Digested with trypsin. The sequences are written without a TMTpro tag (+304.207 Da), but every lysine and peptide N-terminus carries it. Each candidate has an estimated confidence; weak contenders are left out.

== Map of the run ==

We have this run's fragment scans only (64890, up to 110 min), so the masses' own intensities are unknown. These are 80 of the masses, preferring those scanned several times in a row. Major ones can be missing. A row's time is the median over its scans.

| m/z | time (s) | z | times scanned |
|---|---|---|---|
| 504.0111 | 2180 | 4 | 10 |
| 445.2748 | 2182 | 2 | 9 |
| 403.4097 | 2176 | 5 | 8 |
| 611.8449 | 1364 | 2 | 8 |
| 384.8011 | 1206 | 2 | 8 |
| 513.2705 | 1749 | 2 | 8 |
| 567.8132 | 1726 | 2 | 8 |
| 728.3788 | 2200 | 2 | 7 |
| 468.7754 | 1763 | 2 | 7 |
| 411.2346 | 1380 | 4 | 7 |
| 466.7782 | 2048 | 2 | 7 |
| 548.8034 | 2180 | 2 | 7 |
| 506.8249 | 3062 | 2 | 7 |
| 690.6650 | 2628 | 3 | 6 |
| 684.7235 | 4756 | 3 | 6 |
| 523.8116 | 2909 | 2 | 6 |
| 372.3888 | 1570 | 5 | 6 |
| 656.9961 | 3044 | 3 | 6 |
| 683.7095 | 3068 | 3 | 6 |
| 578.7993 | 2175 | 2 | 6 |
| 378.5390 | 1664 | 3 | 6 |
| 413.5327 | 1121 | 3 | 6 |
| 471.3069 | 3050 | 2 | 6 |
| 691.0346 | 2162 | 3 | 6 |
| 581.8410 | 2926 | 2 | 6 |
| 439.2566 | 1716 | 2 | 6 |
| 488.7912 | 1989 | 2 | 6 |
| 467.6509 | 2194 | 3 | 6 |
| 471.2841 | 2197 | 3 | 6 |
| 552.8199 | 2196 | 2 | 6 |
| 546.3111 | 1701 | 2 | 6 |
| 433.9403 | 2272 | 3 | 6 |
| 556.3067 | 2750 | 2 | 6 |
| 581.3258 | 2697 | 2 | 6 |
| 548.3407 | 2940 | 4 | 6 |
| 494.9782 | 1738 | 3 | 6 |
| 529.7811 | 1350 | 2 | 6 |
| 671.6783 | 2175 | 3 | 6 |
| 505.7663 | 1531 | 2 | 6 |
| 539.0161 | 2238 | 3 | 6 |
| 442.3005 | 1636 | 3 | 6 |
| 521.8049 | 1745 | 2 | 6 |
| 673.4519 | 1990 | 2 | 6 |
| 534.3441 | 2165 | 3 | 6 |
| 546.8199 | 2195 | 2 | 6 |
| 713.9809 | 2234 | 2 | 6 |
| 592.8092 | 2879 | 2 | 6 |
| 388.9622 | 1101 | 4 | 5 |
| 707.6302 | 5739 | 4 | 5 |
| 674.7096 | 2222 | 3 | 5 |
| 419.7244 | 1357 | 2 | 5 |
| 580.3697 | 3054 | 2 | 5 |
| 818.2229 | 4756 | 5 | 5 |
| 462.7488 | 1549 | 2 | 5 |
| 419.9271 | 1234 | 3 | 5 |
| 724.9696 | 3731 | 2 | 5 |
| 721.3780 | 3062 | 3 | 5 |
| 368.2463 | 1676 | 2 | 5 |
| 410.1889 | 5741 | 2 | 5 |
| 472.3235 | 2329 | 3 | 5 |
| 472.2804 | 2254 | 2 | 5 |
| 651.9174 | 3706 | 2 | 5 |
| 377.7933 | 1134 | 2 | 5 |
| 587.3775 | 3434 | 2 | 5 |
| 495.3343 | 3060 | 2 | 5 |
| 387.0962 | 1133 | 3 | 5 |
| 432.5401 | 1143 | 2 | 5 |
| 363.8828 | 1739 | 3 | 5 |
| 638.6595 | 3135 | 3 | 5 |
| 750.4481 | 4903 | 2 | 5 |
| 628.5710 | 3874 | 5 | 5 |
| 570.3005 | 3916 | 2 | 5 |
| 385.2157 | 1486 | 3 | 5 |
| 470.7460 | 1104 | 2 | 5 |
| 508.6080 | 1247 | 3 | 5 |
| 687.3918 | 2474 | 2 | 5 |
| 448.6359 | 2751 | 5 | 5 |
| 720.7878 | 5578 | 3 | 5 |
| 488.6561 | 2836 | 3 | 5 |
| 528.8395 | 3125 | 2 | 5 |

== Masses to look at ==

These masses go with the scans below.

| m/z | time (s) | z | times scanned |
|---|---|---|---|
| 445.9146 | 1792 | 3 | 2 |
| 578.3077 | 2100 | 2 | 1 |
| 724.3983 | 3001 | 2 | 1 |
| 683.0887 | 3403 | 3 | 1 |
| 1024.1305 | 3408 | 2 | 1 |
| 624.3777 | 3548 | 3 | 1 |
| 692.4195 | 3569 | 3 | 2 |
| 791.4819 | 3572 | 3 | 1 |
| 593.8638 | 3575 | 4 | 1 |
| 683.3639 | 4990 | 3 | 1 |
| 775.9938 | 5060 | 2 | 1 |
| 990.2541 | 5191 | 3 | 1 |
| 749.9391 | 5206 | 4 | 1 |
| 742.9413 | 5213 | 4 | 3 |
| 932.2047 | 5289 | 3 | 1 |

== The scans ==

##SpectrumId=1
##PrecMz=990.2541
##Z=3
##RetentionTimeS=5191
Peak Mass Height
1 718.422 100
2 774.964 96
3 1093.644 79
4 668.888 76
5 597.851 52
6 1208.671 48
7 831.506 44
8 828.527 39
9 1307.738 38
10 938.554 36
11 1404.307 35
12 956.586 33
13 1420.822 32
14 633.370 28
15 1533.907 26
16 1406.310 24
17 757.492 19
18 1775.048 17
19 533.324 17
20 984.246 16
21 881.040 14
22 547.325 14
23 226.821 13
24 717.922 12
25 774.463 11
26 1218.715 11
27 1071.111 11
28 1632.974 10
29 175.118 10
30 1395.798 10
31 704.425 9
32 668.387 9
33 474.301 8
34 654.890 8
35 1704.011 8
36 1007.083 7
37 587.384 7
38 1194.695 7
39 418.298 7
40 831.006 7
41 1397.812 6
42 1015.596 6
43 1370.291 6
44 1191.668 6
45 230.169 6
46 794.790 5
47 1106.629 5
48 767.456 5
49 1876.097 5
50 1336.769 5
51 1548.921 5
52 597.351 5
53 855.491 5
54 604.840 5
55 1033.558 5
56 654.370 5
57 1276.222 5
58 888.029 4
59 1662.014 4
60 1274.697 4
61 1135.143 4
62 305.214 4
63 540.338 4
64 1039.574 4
Identified fragments: b8++ = 718.42 | b9++ = 774.96 | y10 = 1093.64 | b7++ = 668.89 | b5++ = 597.85 | y11 = 1208.67 | b10++ = 831.51 | y8 = 828.53 | y12 = 1307.74 | b12++ = 938.55 | y9 = 956.59 | y13 = 1420.82 | b6++ = 633.37 | y14 = 1533.91 | y7 = 757.49 | y17 = 1775.05 | b2 = 533.32 | precursor-H2O+++ = 984.25 | b11++ = 881.04 | y10++ = 547.33 | y20++ = 1218.72 | b14++ = 1071.11 | y15 = 1632.97 | y1 = 175.12 | y4 = 474.30 | y16 = 1704.01 | b13++ = 1007.08 | y5 = 587.38 | b5 = 1194.70 | b1 = 418.30 | b21++ = 1397.81 | b15++ = 1106.63 | y14++ = 767.46 | b12 = 1876.10 | b7 = 1336.77 | b9 = 1548.92 | y11++ = 604.84 | y12++ = 654.37 | y21++ = 1276.22 | y17++ = 888.03 | b10 = 1662.01 | b16++ = 1135.14 | whole tag = 305.21 | b4++ = 540.34
Best candidate: LDKNDAAVLLVDHQAGLLSLVR (firm, 99%)

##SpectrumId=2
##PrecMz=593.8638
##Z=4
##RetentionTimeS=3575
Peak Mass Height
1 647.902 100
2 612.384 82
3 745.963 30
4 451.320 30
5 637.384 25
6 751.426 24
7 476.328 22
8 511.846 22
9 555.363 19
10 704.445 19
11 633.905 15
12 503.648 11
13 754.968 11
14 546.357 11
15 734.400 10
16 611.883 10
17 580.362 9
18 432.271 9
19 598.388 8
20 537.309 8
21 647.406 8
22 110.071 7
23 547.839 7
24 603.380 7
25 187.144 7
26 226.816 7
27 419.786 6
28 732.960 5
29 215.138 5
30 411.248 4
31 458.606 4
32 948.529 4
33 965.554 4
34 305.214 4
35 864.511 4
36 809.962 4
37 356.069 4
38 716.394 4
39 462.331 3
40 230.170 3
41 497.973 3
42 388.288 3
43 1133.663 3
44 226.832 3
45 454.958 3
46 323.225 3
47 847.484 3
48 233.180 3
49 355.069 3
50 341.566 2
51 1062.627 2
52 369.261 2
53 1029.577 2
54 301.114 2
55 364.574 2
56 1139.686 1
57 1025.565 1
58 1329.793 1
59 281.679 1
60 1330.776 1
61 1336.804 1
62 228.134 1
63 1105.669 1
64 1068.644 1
Identified fragments: b7++ = 647.90 | b6++ = 612.38 | b9-H2O++ = 745.96 | y1 = 451.32 | y3 = 637.38 | y4 = 751.43 | b3++ = 476.33 | b4++ = 511.85 | b5++ = 555.36 | b8++ = 704.45 | b9++ = 754.97 | b5-H2O++ = 546.36 | y4-NH3 = 734.40 | y2 = 580.36 | b6-H2O++ = 603.38 | TI-CO internal = 187.14 | b2++ = 419.79 | TI internal = 215.14 | y6-NH3 = 948.53 | y6 = 965.55 | whole tag = 305.21 | y5 = 864.51 | y5-NH3 = 847.48 | b1++ = 369.26 | NGE internal = 301.11 | y2-H2O++ = 281.68 | IN internal = 228.13
Best candidate: KTIASNAITINGEK (firm, 99%)

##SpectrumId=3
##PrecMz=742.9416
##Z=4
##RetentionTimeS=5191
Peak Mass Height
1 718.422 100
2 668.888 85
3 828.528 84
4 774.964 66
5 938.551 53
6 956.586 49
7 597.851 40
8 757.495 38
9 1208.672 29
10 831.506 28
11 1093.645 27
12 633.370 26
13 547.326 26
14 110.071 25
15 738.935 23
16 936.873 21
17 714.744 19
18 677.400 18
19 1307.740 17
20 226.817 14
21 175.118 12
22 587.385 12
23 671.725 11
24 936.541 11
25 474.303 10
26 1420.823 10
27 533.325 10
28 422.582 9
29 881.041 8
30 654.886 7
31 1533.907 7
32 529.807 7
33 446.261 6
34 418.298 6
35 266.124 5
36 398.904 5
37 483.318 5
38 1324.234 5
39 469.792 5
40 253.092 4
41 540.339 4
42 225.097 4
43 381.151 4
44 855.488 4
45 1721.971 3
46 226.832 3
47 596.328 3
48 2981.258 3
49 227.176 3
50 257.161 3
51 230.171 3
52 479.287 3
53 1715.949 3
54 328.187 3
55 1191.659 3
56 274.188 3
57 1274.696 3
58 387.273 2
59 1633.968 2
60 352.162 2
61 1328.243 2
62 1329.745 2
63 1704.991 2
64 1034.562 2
Same neutral mass as scan 1, in a different charge state and at about the same time. Recurring here: that scan's y8, y9, y10, y10++, y11, y12, y13 and y14.
Identified fragments: b8++ = 718.42 | b7++ = 668.89 | y8 = 828.53 | b9++ = 774.96 | b12++ = 938.55 | y9 = 956.59 | b5++ = 597.85 | y7 = 757.50 | y11 = 1208.67 | b10++ = 831.51 | y10 = 1093.65 | b6++ = 633.37 | y10++ = 547.33 | Imm-H = 110.07 | y12 = 1307.74 | y1 = 175.12 | y5 = 587.39 | b13+++ = 671.73 | y18-H2O++ = 936.54 | y4 = 474.30 | y13 = 1420.82 | b2 = 533.33 | b11++ = 881.04 | y14 = 1533.91 | b1 = 418.30 | HQ internal = 266.12 | b3++ = 483.32 | y9-H2O++ = 469.79 | DH internal = 253.09 | b4++ = 540.34 | DH-CO internal = 225.10 | DHQ internal = 381.15 | y11-NH3++ = 596.33 | LL internal = 227.18 | y2-NH3 = 257.16 | LVD internal = 328.19 | y2 = 274.19 | y3 = 387.27 | VDH internal = 352.16
Best candidate: LDKNDAAVLLVDHQAGLLSLVR (firm, 99%)

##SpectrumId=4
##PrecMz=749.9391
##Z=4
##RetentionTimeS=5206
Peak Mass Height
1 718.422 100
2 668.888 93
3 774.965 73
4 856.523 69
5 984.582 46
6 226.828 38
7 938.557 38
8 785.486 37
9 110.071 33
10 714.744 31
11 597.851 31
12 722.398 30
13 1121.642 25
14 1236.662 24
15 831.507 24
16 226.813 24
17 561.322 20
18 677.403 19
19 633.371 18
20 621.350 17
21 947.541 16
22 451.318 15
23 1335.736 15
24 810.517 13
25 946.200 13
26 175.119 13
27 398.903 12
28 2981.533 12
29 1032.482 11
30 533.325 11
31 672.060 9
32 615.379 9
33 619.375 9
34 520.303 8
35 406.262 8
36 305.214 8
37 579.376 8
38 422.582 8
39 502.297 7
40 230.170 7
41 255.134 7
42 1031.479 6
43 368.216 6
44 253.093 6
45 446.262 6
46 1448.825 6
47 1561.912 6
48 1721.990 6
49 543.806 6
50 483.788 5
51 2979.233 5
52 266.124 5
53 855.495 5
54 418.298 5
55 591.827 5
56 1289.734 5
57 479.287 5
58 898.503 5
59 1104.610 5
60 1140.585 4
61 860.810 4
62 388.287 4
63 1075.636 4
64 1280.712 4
Relative to scan 1, this peptide measures about 27.99 Da heavier. Recurring here: scan 1's b5++, b6++, b7++, b8++, b9++, b10++, b12++ and y1. Shifted by that mass: that scan's y4 to 502.30, y5 to 615.38, y7 to 785.49, y8 to 856.52, y9 to 984.58.
Identified fragments: b8++ = 718.42 | b7++ = 668.89 | b9++ = 774.97 | y8 = 856.52 | y9 = 984.58 | b12++ = 938.56 | y7 = 785.49 | Imm-H = 110.07 | b5++ = 597.85 | y10 = 1121.64 | y11 = 1236.66 | b10++ = 831.51 | y10++ = 561.32 | b6++ = 633.37 | y12 = 1335.74 | y1 = 175.12 | b2 = 533.33 | y5 = 615.38 | whole tag = 305.21 | y4 = 502.30 | DH internal = 253.09 | y13 = 1448.83 | y14 = 1561.91 | y9-H2O++ = 483.79 | HQ internal = 266.12 | b1 = 418.30 | y10-NH3 = 1104.61
Best candidate: LDKNDAAVLLVDHQAGLLS(fo)LVR (good, 85%); alternatively anything else (speculative, 15%)

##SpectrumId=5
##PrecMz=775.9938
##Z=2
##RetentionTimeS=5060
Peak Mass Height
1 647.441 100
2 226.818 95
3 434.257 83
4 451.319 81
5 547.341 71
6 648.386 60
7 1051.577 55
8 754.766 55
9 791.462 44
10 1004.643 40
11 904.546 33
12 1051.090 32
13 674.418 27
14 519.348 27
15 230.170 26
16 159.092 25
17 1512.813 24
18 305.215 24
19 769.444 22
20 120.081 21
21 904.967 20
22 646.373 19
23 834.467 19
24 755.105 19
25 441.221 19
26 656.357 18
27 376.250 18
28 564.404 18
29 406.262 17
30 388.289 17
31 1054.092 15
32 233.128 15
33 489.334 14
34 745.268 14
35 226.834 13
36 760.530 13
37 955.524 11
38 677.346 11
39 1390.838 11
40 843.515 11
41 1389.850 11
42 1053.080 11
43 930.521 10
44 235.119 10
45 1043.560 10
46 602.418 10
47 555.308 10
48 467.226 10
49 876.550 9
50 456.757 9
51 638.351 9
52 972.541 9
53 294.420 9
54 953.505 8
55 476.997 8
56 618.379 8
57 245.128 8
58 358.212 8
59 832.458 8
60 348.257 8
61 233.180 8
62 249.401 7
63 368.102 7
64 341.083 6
Identified fragments: y3 = 647.44 | b1 = 434.26 | y1 = 451.32 | b2 = 547.34 | b4 = 791.46 | y6 = 1004.64 | b5 = 904.55 | a2 = 519.35 | whole tag = 305.22 | Imm-F = 120.08 | a1 = 406.26 | y4 = 760.53 | a5 = 876.55 | IPF internal = 358.21
Best candidate: EIPFIPVK (good, 95%)

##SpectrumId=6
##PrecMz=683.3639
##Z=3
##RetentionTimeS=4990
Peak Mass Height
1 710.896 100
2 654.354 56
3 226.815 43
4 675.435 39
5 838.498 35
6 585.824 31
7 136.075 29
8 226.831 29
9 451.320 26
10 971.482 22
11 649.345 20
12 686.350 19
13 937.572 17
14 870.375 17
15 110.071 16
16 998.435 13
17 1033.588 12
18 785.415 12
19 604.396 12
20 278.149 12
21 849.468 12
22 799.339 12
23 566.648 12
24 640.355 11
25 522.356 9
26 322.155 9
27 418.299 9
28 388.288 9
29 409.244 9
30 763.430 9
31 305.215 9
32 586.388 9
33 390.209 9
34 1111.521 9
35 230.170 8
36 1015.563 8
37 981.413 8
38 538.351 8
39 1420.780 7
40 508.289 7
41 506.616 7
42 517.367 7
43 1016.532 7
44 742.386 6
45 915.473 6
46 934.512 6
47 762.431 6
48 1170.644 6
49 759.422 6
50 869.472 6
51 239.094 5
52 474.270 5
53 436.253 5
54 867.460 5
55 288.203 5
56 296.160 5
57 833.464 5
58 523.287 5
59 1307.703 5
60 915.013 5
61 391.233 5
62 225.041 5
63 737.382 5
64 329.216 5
Identified fragments: b4 = 675.44 | b5 = 838.50 | Imm-Y = 136.08 | b6 = 937.57 | y7 = 870.38 | y8 = 998.44 | b3 = 604.40 | y6 = 799.34 | b1 = 418.30 | whole tag = 305.22 | b3-H2O = 586.39 | y3 = 390.21 | y9 = 1111.52 | y8-NH3 = 981.41 | b2 = 517.37
Best candidate: LVSAYVLQADYMSQR (firm, 99%)

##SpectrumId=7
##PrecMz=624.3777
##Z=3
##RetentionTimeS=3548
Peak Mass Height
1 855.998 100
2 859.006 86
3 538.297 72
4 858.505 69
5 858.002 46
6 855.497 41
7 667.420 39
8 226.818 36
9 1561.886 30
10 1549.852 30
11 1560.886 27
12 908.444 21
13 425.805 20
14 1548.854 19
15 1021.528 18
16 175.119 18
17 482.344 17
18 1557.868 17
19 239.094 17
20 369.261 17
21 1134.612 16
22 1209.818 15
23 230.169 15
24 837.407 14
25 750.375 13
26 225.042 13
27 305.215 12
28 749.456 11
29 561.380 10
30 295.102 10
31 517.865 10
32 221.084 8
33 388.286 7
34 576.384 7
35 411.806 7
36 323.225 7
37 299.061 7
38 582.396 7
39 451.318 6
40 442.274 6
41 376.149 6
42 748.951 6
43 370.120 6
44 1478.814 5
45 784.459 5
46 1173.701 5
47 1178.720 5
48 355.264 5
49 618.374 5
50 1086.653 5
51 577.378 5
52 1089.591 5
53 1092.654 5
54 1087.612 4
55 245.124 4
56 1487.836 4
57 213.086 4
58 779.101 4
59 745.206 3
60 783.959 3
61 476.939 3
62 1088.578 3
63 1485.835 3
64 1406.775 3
Identified fragments: y4 = 538.30 | b7++ = 667.42 | y8 = 908.44 | b2++ = 425.81 | y9 = 1021.53 | y1 = 175.12 | b3++ = 482.34 | b1++ = 369.26 | y10 = 1134.61 | y7 = 837.41 | y6 = 750.38 | whole tag = 305.22 | b5++ = 561.38 | b4++ = 517.87 | PDY internal = 376.15 | b8++ = 748.95 | precursor-H2O+++ = 618.37 | y2-NH3 = 245.12
Best candidate: KIIASPDYISR (firm, 99%)

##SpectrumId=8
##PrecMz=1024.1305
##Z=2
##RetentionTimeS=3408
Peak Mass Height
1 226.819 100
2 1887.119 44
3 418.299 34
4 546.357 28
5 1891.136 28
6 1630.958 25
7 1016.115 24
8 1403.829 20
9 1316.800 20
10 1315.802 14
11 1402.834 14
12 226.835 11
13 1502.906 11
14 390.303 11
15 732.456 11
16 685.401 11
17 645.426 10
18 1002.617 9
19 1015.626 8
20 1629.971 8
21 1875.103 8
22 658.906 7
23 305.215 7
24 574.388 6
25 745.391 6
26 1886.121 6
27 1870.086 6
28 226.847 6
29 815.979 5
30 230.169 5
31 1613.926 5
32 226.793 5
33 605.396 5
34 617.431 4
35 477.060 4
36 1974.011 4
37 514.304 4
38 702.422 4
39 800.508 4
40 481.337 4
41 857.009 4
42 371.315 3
Identified fragments: b1 = 418.30 | b2 = 546.36 | y10 isotope = 1403.83 | y9 isotope = 1316.80 | y9 = 1315.80 | y10 = 1402.83 | a1 = 390.30 | b4 = 732.46 | y6 = 685.40 | b3 = 645.43 | precursor-NH3++ = 1015.63 | y12 = 1629.97 | whole tag = 305.22 | a3 = 617.43
Best candidate: IQVSPTKPLATQR (good, 90%)

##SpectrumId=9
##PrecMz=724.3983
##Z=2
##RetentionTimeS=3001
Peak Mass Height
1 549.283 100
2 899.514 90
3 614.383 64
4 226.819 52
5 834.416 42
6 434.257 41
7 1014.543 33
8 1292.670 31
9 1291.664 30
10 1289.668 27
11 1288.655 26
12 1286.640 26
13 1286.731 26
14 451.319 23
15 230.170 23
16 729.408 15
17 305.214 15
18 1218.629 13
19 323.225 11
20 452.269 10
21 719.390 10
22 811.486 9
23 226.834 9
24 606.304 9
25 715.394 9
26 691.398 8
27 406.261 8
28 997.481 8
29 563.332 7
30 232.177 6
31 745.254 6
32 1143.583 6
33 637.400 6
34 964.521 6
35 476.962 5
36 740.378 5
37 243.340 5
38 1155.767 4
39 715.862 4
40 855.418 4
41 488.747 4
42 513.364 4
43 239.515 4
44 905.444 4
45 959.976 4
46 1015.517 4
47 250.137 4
Identified fragments: b2 = 549.28 | y5 = 899.51 | y2 = 614.38 | b5 = 834.42 | b1 = 434.26 | y6 = 1014.54 | y1 = 451.32 | y3 = 729.41 | whole tag = 305.21 | b4 = 719.39 | b3 = 606.30 | precursor-H2O++ = 715.39 | a4 = 691.40 | a1 = 406.26 | b6 = 997.48
Best candidate: EN(deam)GIDYK (firm, 99%)

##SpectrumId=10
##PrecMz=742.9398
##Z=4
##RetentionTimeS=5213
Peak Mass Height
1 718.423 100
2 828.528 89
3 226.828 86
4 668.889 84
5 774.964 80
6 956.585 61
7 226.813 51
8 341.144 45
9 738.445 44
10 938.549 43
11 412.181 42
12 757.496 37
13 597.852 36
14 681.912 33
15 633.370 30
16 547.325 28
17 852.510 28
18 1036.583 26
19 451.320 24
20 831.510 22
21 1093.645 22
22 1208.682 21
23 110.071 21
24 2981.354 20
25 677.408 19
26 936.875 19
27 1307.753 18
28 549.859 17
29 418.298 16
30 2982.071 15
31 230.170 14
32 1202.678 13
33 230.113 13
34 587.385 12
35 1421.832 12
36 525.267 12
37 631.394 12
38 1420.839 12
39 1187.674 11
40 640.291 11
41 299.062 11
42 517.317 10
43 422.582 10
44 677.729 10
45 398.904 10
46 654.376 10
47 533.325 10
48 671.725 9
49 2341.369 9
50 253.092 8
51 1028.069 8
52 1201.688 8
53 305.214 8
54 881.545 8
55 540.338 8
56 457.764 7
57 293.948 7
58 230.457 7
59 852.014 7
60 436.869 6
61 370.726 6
Same precursor as scan 3 and at about the same time. The peaks in common include that scan's y7, y8, y9, y10, y10++, y11, y12 and y13.
Identified fragments: b8++ = 718.42 | y8 = 828.53 | b7++ = 668.89 | b9++ = 774.96 | y9 = 956.59 | precursor-H2O++++ = 738.45 | b12++ = 938.55 | y7 = 757.50 | b5++ = 597.85 | b6++ = 633.37 | y10++ = 547.33 | y16++ = 852.51 | b10++ = 831.51 | y10 = 1093.65 | y11 = 1208.68 | Imm-H = 110.07 | y12 = 1307.75 | b1 = 418.30 | y5 = 587.39 | y13 isotope = 1421.83 | y13 = 1420.84 | y12++ = 654.38 | b2 = 533.33 | b13+++ = 671.73 | DH internal = 253.09 | whole tag = 305.21 | b4++ = 540.34
Best candidate: LDKNDAAVLLVDHQAGLLSLVR (firm, 99%)

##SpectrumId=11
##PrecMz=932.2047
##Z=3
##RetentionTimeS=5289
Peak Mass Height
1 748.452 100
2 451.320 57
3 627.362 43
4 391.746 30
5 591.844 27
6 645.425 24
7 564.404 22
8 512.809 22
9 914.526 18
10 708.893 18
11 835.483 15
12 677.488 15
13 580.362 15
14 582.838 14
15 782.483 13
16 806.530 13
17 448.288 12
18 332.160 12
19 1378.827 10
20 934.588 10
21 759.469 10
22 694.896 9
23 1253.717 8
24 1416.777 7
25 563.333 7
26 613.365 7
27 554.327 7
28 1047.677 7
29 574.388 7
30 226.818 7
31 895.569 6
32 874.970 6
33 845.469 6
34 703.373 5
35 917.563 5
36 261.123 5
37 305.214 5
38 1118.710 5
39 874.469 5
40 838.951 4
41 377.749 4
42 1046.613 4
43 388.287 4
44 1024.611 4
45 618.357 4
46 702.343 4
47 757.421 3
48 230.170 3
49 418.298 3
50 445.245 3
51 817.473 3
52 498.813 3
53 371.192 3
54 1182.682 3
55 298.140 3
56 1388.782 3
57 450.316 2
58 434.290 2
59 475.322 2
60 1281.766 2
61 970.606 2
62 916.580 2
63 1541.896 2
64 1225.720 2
Identified fragments: y1 = 451.32 | b10++ = 627.36 | b5++ = 391.75 | b9++ = 591.84 | b4 = 645.43 | y2 = 564.40 | b7++ = 512.81 | b11++ = 708.89 | y12++ = 835.48 | y3 = 677.49 | b9-H2O++ = 582.84 | b5 = 782.48 | y4 = 806.53 | b6++ = 448.29 | AYP internal = 332.16 | y9 = 1378.83 | y5 = 934.59 | b10 = 1253.72 | b11 = 1416.78 | b8++ = 563.33 | b8-H2O++ = 554.33 | y6 = 1047.68 | b3 = 574.39 | b6 = 895.57 | b14++ isotope = 874.97 | y5-NH3 = 917.56 | YP internal = 261.12 | whole tag = 305.21 | y7 = 1118.71 | b14++ = 874.47 | b13++ = 838.95 | b7 = 1024.61 | b10-H2O++ = 618.36 | PYALQE internal = 702.34 | b12++ = 757.42 | b1 = 418.30 | PYAL internal = 445.25 | LQE internal = 371.19 | b9 = 1182.68 | a11 = 1388.78 | y1-NH3 = 434.29 | b2 = 475.32 | y8 = 1281.77 | y5-H2O = 916.58 | y10 = 1541.90 | a10 = 1225.72
Best candidate: LGVAHIETGAYPYALQELLK (firm, 99%)

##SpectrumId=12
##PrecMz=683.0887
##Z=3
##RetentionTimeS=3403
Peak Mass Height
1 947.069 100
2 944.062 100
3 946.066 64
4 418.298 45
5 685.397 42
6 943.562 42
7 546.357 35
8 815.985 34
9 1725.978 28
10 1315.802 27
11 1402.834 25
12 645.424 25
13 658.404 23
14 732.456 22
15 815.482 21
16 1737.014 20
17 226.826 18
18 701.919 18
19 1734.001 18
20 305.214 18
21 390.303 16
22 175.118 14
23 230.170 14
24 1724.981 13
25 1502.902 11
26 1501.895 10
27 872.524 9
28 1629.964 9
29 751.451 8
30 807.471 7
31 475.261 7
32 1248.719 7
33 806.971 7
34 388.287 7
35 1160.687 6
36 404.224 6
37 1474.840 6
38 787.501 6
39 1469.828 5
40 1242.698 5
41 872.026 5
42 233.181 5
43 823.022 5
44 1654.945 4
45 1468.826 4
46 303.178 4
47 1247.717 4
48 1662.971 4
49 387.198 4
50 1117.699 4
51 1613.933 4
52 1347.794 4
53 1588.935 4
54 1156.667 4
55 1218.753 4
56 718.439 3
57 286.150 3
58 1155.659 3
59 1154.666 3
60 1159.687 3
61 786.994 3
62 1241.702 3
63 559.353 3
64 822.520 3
The same neutral mass as scan 8, in a different charge state and at about the same time. The peaks in common include scan 8's b1, b2, b3, b4, y6, y9, y10 and y12.
Identified fragments: b1 = 418.30 | y6 = 685.40 | b2 = 546.36 | y12++ isotope = 815.99 | y9 = 1315.80 | y10 = 1402.83 | b3 = 645.42 | y9++ = 658.40 | b4 = 732.46 | y12++ = 815.48 | y10++ = 701.92 | whole tag = 305.21 | a1 = 390.30 | y1 = 175.12 | y11 isotope = 1502.90 | y11 = 1501.90 | y12 = 1629.96 | y11++ = 751.45 | y12-NH3++ isotope = 807.47 | y4 = 475.26 | y12-NH3++ = 806.97 | y3 = 404.22 | b9++ isotope = 787.50 | b10++ isotope = 823.02 | y2 = 303.18 | y3-NH3 = 387.20 | y7 = 1117.70 | y8 = 1218.75 | SPTK internal = 718.44 | y2-NH3 = 286.15 | b9++ = 786.99 | y7++ = 559.35 | b10++ = 822.52
Best candidate: IQVSPTKPLATQR (firm, 99%)

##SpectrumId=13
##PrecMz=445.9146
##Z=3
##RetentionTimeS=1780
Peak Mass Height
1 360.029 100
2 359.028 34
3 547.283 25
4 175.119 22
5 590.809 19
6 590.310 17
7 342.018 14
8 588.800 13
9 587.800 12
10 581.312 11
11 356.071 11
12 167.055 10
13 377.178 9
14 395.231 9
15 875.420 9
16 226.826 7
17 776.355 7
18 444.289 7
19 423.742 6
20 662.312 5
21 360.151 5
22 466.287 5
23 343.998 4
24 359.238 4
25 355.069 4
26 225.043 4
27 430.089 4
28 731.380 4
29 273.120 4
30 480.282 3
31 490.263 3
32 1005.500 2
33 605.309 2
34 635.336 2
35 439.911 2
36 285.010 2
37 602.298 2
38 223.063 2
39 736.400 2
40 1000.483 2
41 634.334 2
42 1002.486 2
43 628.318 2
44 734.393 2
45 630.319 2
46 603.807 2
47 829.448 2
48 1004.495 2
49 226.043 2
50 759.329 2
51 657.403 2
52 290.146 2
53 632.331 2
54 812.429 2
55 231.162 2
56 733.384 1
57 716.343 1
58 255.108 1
Identified fragments: y5 = 547.28 | y1 = 175.12 | b8++ = 581.31 | y3 = 377.18 | b4++ = 395.23 | y8 = 875.42 | y7 = 776.36 | b5++ = 423.74 | y6 = 662.31 | y3-NH3 = 360.15 | y2-NH3 = 273.12 | b6++ = 480.28 | y4 = 490.26 | precursor-H2O+++ = 439.91 | b5-NH3 = 829.45 | y7-NH3 = 759.33 | b3-NH3 = 657.40 | y2 = 290.15 | b1++ = 231.16
Best candidate: RVNDGISDR (firm, 99%)

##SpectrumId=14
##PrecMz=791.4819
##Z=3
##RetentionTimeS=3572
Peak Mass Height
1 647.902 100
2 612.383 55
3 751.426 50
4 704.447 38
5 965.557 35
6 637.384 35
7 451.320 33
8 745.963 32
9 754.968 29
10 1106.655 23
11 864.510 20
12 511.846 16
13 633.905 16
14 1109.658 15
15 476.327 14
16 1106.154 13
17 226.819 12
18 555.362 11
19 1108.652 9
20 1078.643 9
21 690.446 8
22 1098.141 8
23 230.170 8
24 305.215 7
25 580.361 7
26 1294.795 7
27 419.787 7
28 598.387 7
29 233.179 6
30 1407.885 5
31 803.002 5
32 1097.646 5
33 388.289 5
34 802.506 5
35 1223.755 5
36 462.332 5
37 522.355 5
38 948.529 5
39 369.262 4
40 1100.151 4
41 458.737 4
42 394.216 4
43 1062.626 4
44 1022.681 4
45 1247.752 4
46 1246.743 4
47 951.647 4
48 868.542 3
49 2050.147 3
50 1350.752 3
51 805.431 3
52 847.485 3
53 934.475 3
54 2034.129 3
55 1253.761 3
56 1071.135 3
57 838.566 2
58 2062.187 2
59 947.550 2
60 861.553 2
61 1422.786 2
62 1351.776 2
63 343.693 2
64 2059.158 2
The same neutral mass as scan 2, in a different charge state and at about the same time. Shared peaks include scan 2's b8++, b9++, y1, y2, y3, y4, y5 and y6.
Identified fragments: b7++ = 647.90 | b6++ = 612.38 | y4 = 751.43 | b8++ = 704.45 | y6 = 965.56 | y3 = 637.38 | y1 = 451.32 | b9-H2O++ = 745.96 | b9++ = 754.97 | y5 = 864.51 | b4++ = 511.85 | b3++ = 476.33 | b5++ = 555.36 | y7 = 1078.64 | whole tag = 305.22 | y2 = 580.36 | b7 = 1294.80 | b2++ = 419.79 | b8 = 1407.89 | b10-NH3++ = 803.00 | b10-H2O++ = 802.51 | b6 = 1223.76 | y6-NH3 = 948.53 | b1++ = 369.26 | b4 = 1022.68 | b3 = 951.65 | y10 = 1350.75 | y5-NH3 = 847.49 | b2 = 838.57 | y6-H2O = 947.55
Best candidate: KTIASNAITINGEK (firm, 99%)

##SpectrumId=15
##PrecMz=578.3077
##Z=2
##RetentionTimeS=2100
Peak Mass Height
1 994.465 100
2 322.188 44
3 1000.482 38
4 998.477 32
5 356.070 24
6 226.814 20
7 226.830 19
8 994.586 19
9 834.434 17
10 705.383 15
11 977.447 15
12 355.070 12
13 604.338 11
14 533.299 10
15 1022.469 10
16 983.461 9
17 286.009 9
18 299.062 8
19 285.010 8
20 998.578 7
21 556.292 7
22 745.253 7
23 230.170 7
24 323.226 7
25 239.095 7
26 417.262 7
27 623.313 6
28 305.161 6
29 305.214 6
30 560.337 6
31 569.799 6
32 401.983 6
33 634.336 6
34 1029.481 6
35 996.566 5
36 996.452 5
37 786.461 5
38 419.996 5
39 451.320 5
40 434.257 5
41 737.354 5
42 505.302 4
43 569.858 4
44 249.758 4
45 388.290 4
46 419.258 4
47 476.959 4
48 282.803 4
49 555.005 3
Identified fragments: y2 = 322.19 | b5 = 834.43 | b4 = 705.38 | b3 = 604.34 | b2 = 533.30 | y5 = 623.31 | y2-NH3 = 305.16 | whole tag = 305.21 | precursor-NH3++ = 569.80 | y6 = 737.35 | a2 = 505.30 | b1 = 419.26
Best candidate: NNATEFR (good, 95%)

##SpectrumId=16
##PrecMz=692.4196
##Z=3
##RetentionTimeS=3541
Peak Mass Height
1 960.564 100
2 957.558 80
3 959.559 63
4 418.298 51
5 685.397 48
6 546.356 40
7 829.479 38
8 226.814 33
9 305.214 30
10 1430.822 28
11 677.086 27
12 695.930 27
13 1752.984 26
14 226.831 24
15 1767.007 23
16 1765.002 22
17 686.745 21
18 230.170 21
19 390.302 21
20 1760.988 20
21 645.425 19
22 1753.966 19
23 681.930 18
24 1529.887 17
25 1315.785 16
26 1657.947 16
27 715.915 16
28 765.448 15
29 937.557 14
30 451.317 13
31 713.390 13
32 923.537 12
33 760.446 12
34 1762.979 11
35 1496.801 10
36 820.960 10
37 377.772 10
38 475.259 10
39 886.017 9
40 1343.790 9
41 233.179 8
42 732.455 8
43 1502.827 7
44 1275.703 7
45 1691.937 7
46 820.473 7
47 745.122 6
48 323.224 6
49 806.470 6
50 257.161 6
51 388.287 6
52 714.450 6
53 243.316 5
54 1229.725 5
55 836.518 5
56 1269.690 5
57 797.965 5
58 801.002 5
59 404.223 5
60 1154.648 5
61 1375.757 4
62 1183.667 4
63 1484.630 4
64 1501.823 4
Relative to scan 8, this peptide measures about 27.99 Da heavier. Shared peaks include that scan's b1, b2, b3, b4 and y6. Shifted by that mass: that scan's y9 to 1343.79, y10 to 1430.82, y12 to 1657.95.
Identified fragments: b1 = 418.30 | y6 = 685.40 | b2 = 546.36 | y12++ = 829.48 | whole tag = 305.21 | y10 = 1430.82 | b7++ = 695.93 | precursor-NH3+++ = 686.75 | a1 = 390.30 | b3 = 645.43 | y11 = 1529.89 | y12 = 1657.95 | y10++ = 715.92 | y11++ = 765.45 | y12-NH3++ = 820.96 | y4 = 475.26 | y9 = 1343.79 | b4 = 732.46 | y12-H2O++ = 820.47 | b4-H2O = 714.45 | y8-NH3 = 1229.73 | b10++ = 836.52 | b9++ = 801.00 | y3 = 404.22
Best candidate: IQVSPT(fo)KPLATQR (fair, 80%); alternatively IQVS(fo)PTKPLATQR (speculative, 5%); alternatively anything else (speculative, 15%)

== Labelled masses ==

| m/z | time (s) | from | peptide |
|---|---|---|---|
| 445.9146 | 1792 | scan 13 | RVNDGISDR |
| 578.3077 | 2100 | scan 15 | NNATEFR |
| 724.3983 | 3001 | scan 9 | EN(deam)GIDYK |
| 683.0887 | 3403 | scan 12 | IQVSPTKPLATQR |
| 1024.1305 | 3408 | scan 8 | IQVSPTKPLATQR |
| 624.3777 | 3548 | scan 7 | KIIASPDYISR |
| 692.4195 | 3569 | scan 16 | IQVSPT(fo)KPLATQR (site uncertain) |
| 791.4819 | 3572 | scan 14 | KTIASNAITINGEK |
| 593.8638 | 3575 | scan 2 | KTIASNAITINGEK |
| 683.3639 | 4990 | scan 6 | LVSAYVLQADYMSQR |
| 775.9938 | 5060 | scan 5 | EIPFIPVK |
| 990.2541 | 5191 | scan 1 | LDKNDAAVLLVDHQAGLLSLVR |
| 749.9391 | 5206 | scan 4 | LDKNDAAVLLVDHQAGLLS(fo)LVR |
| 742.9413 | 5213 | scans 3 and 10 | LDKNDAAVLLVDHQAGLLSLVR |
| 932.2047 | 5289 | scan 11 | LGVAHIETGAYPYALQELLK |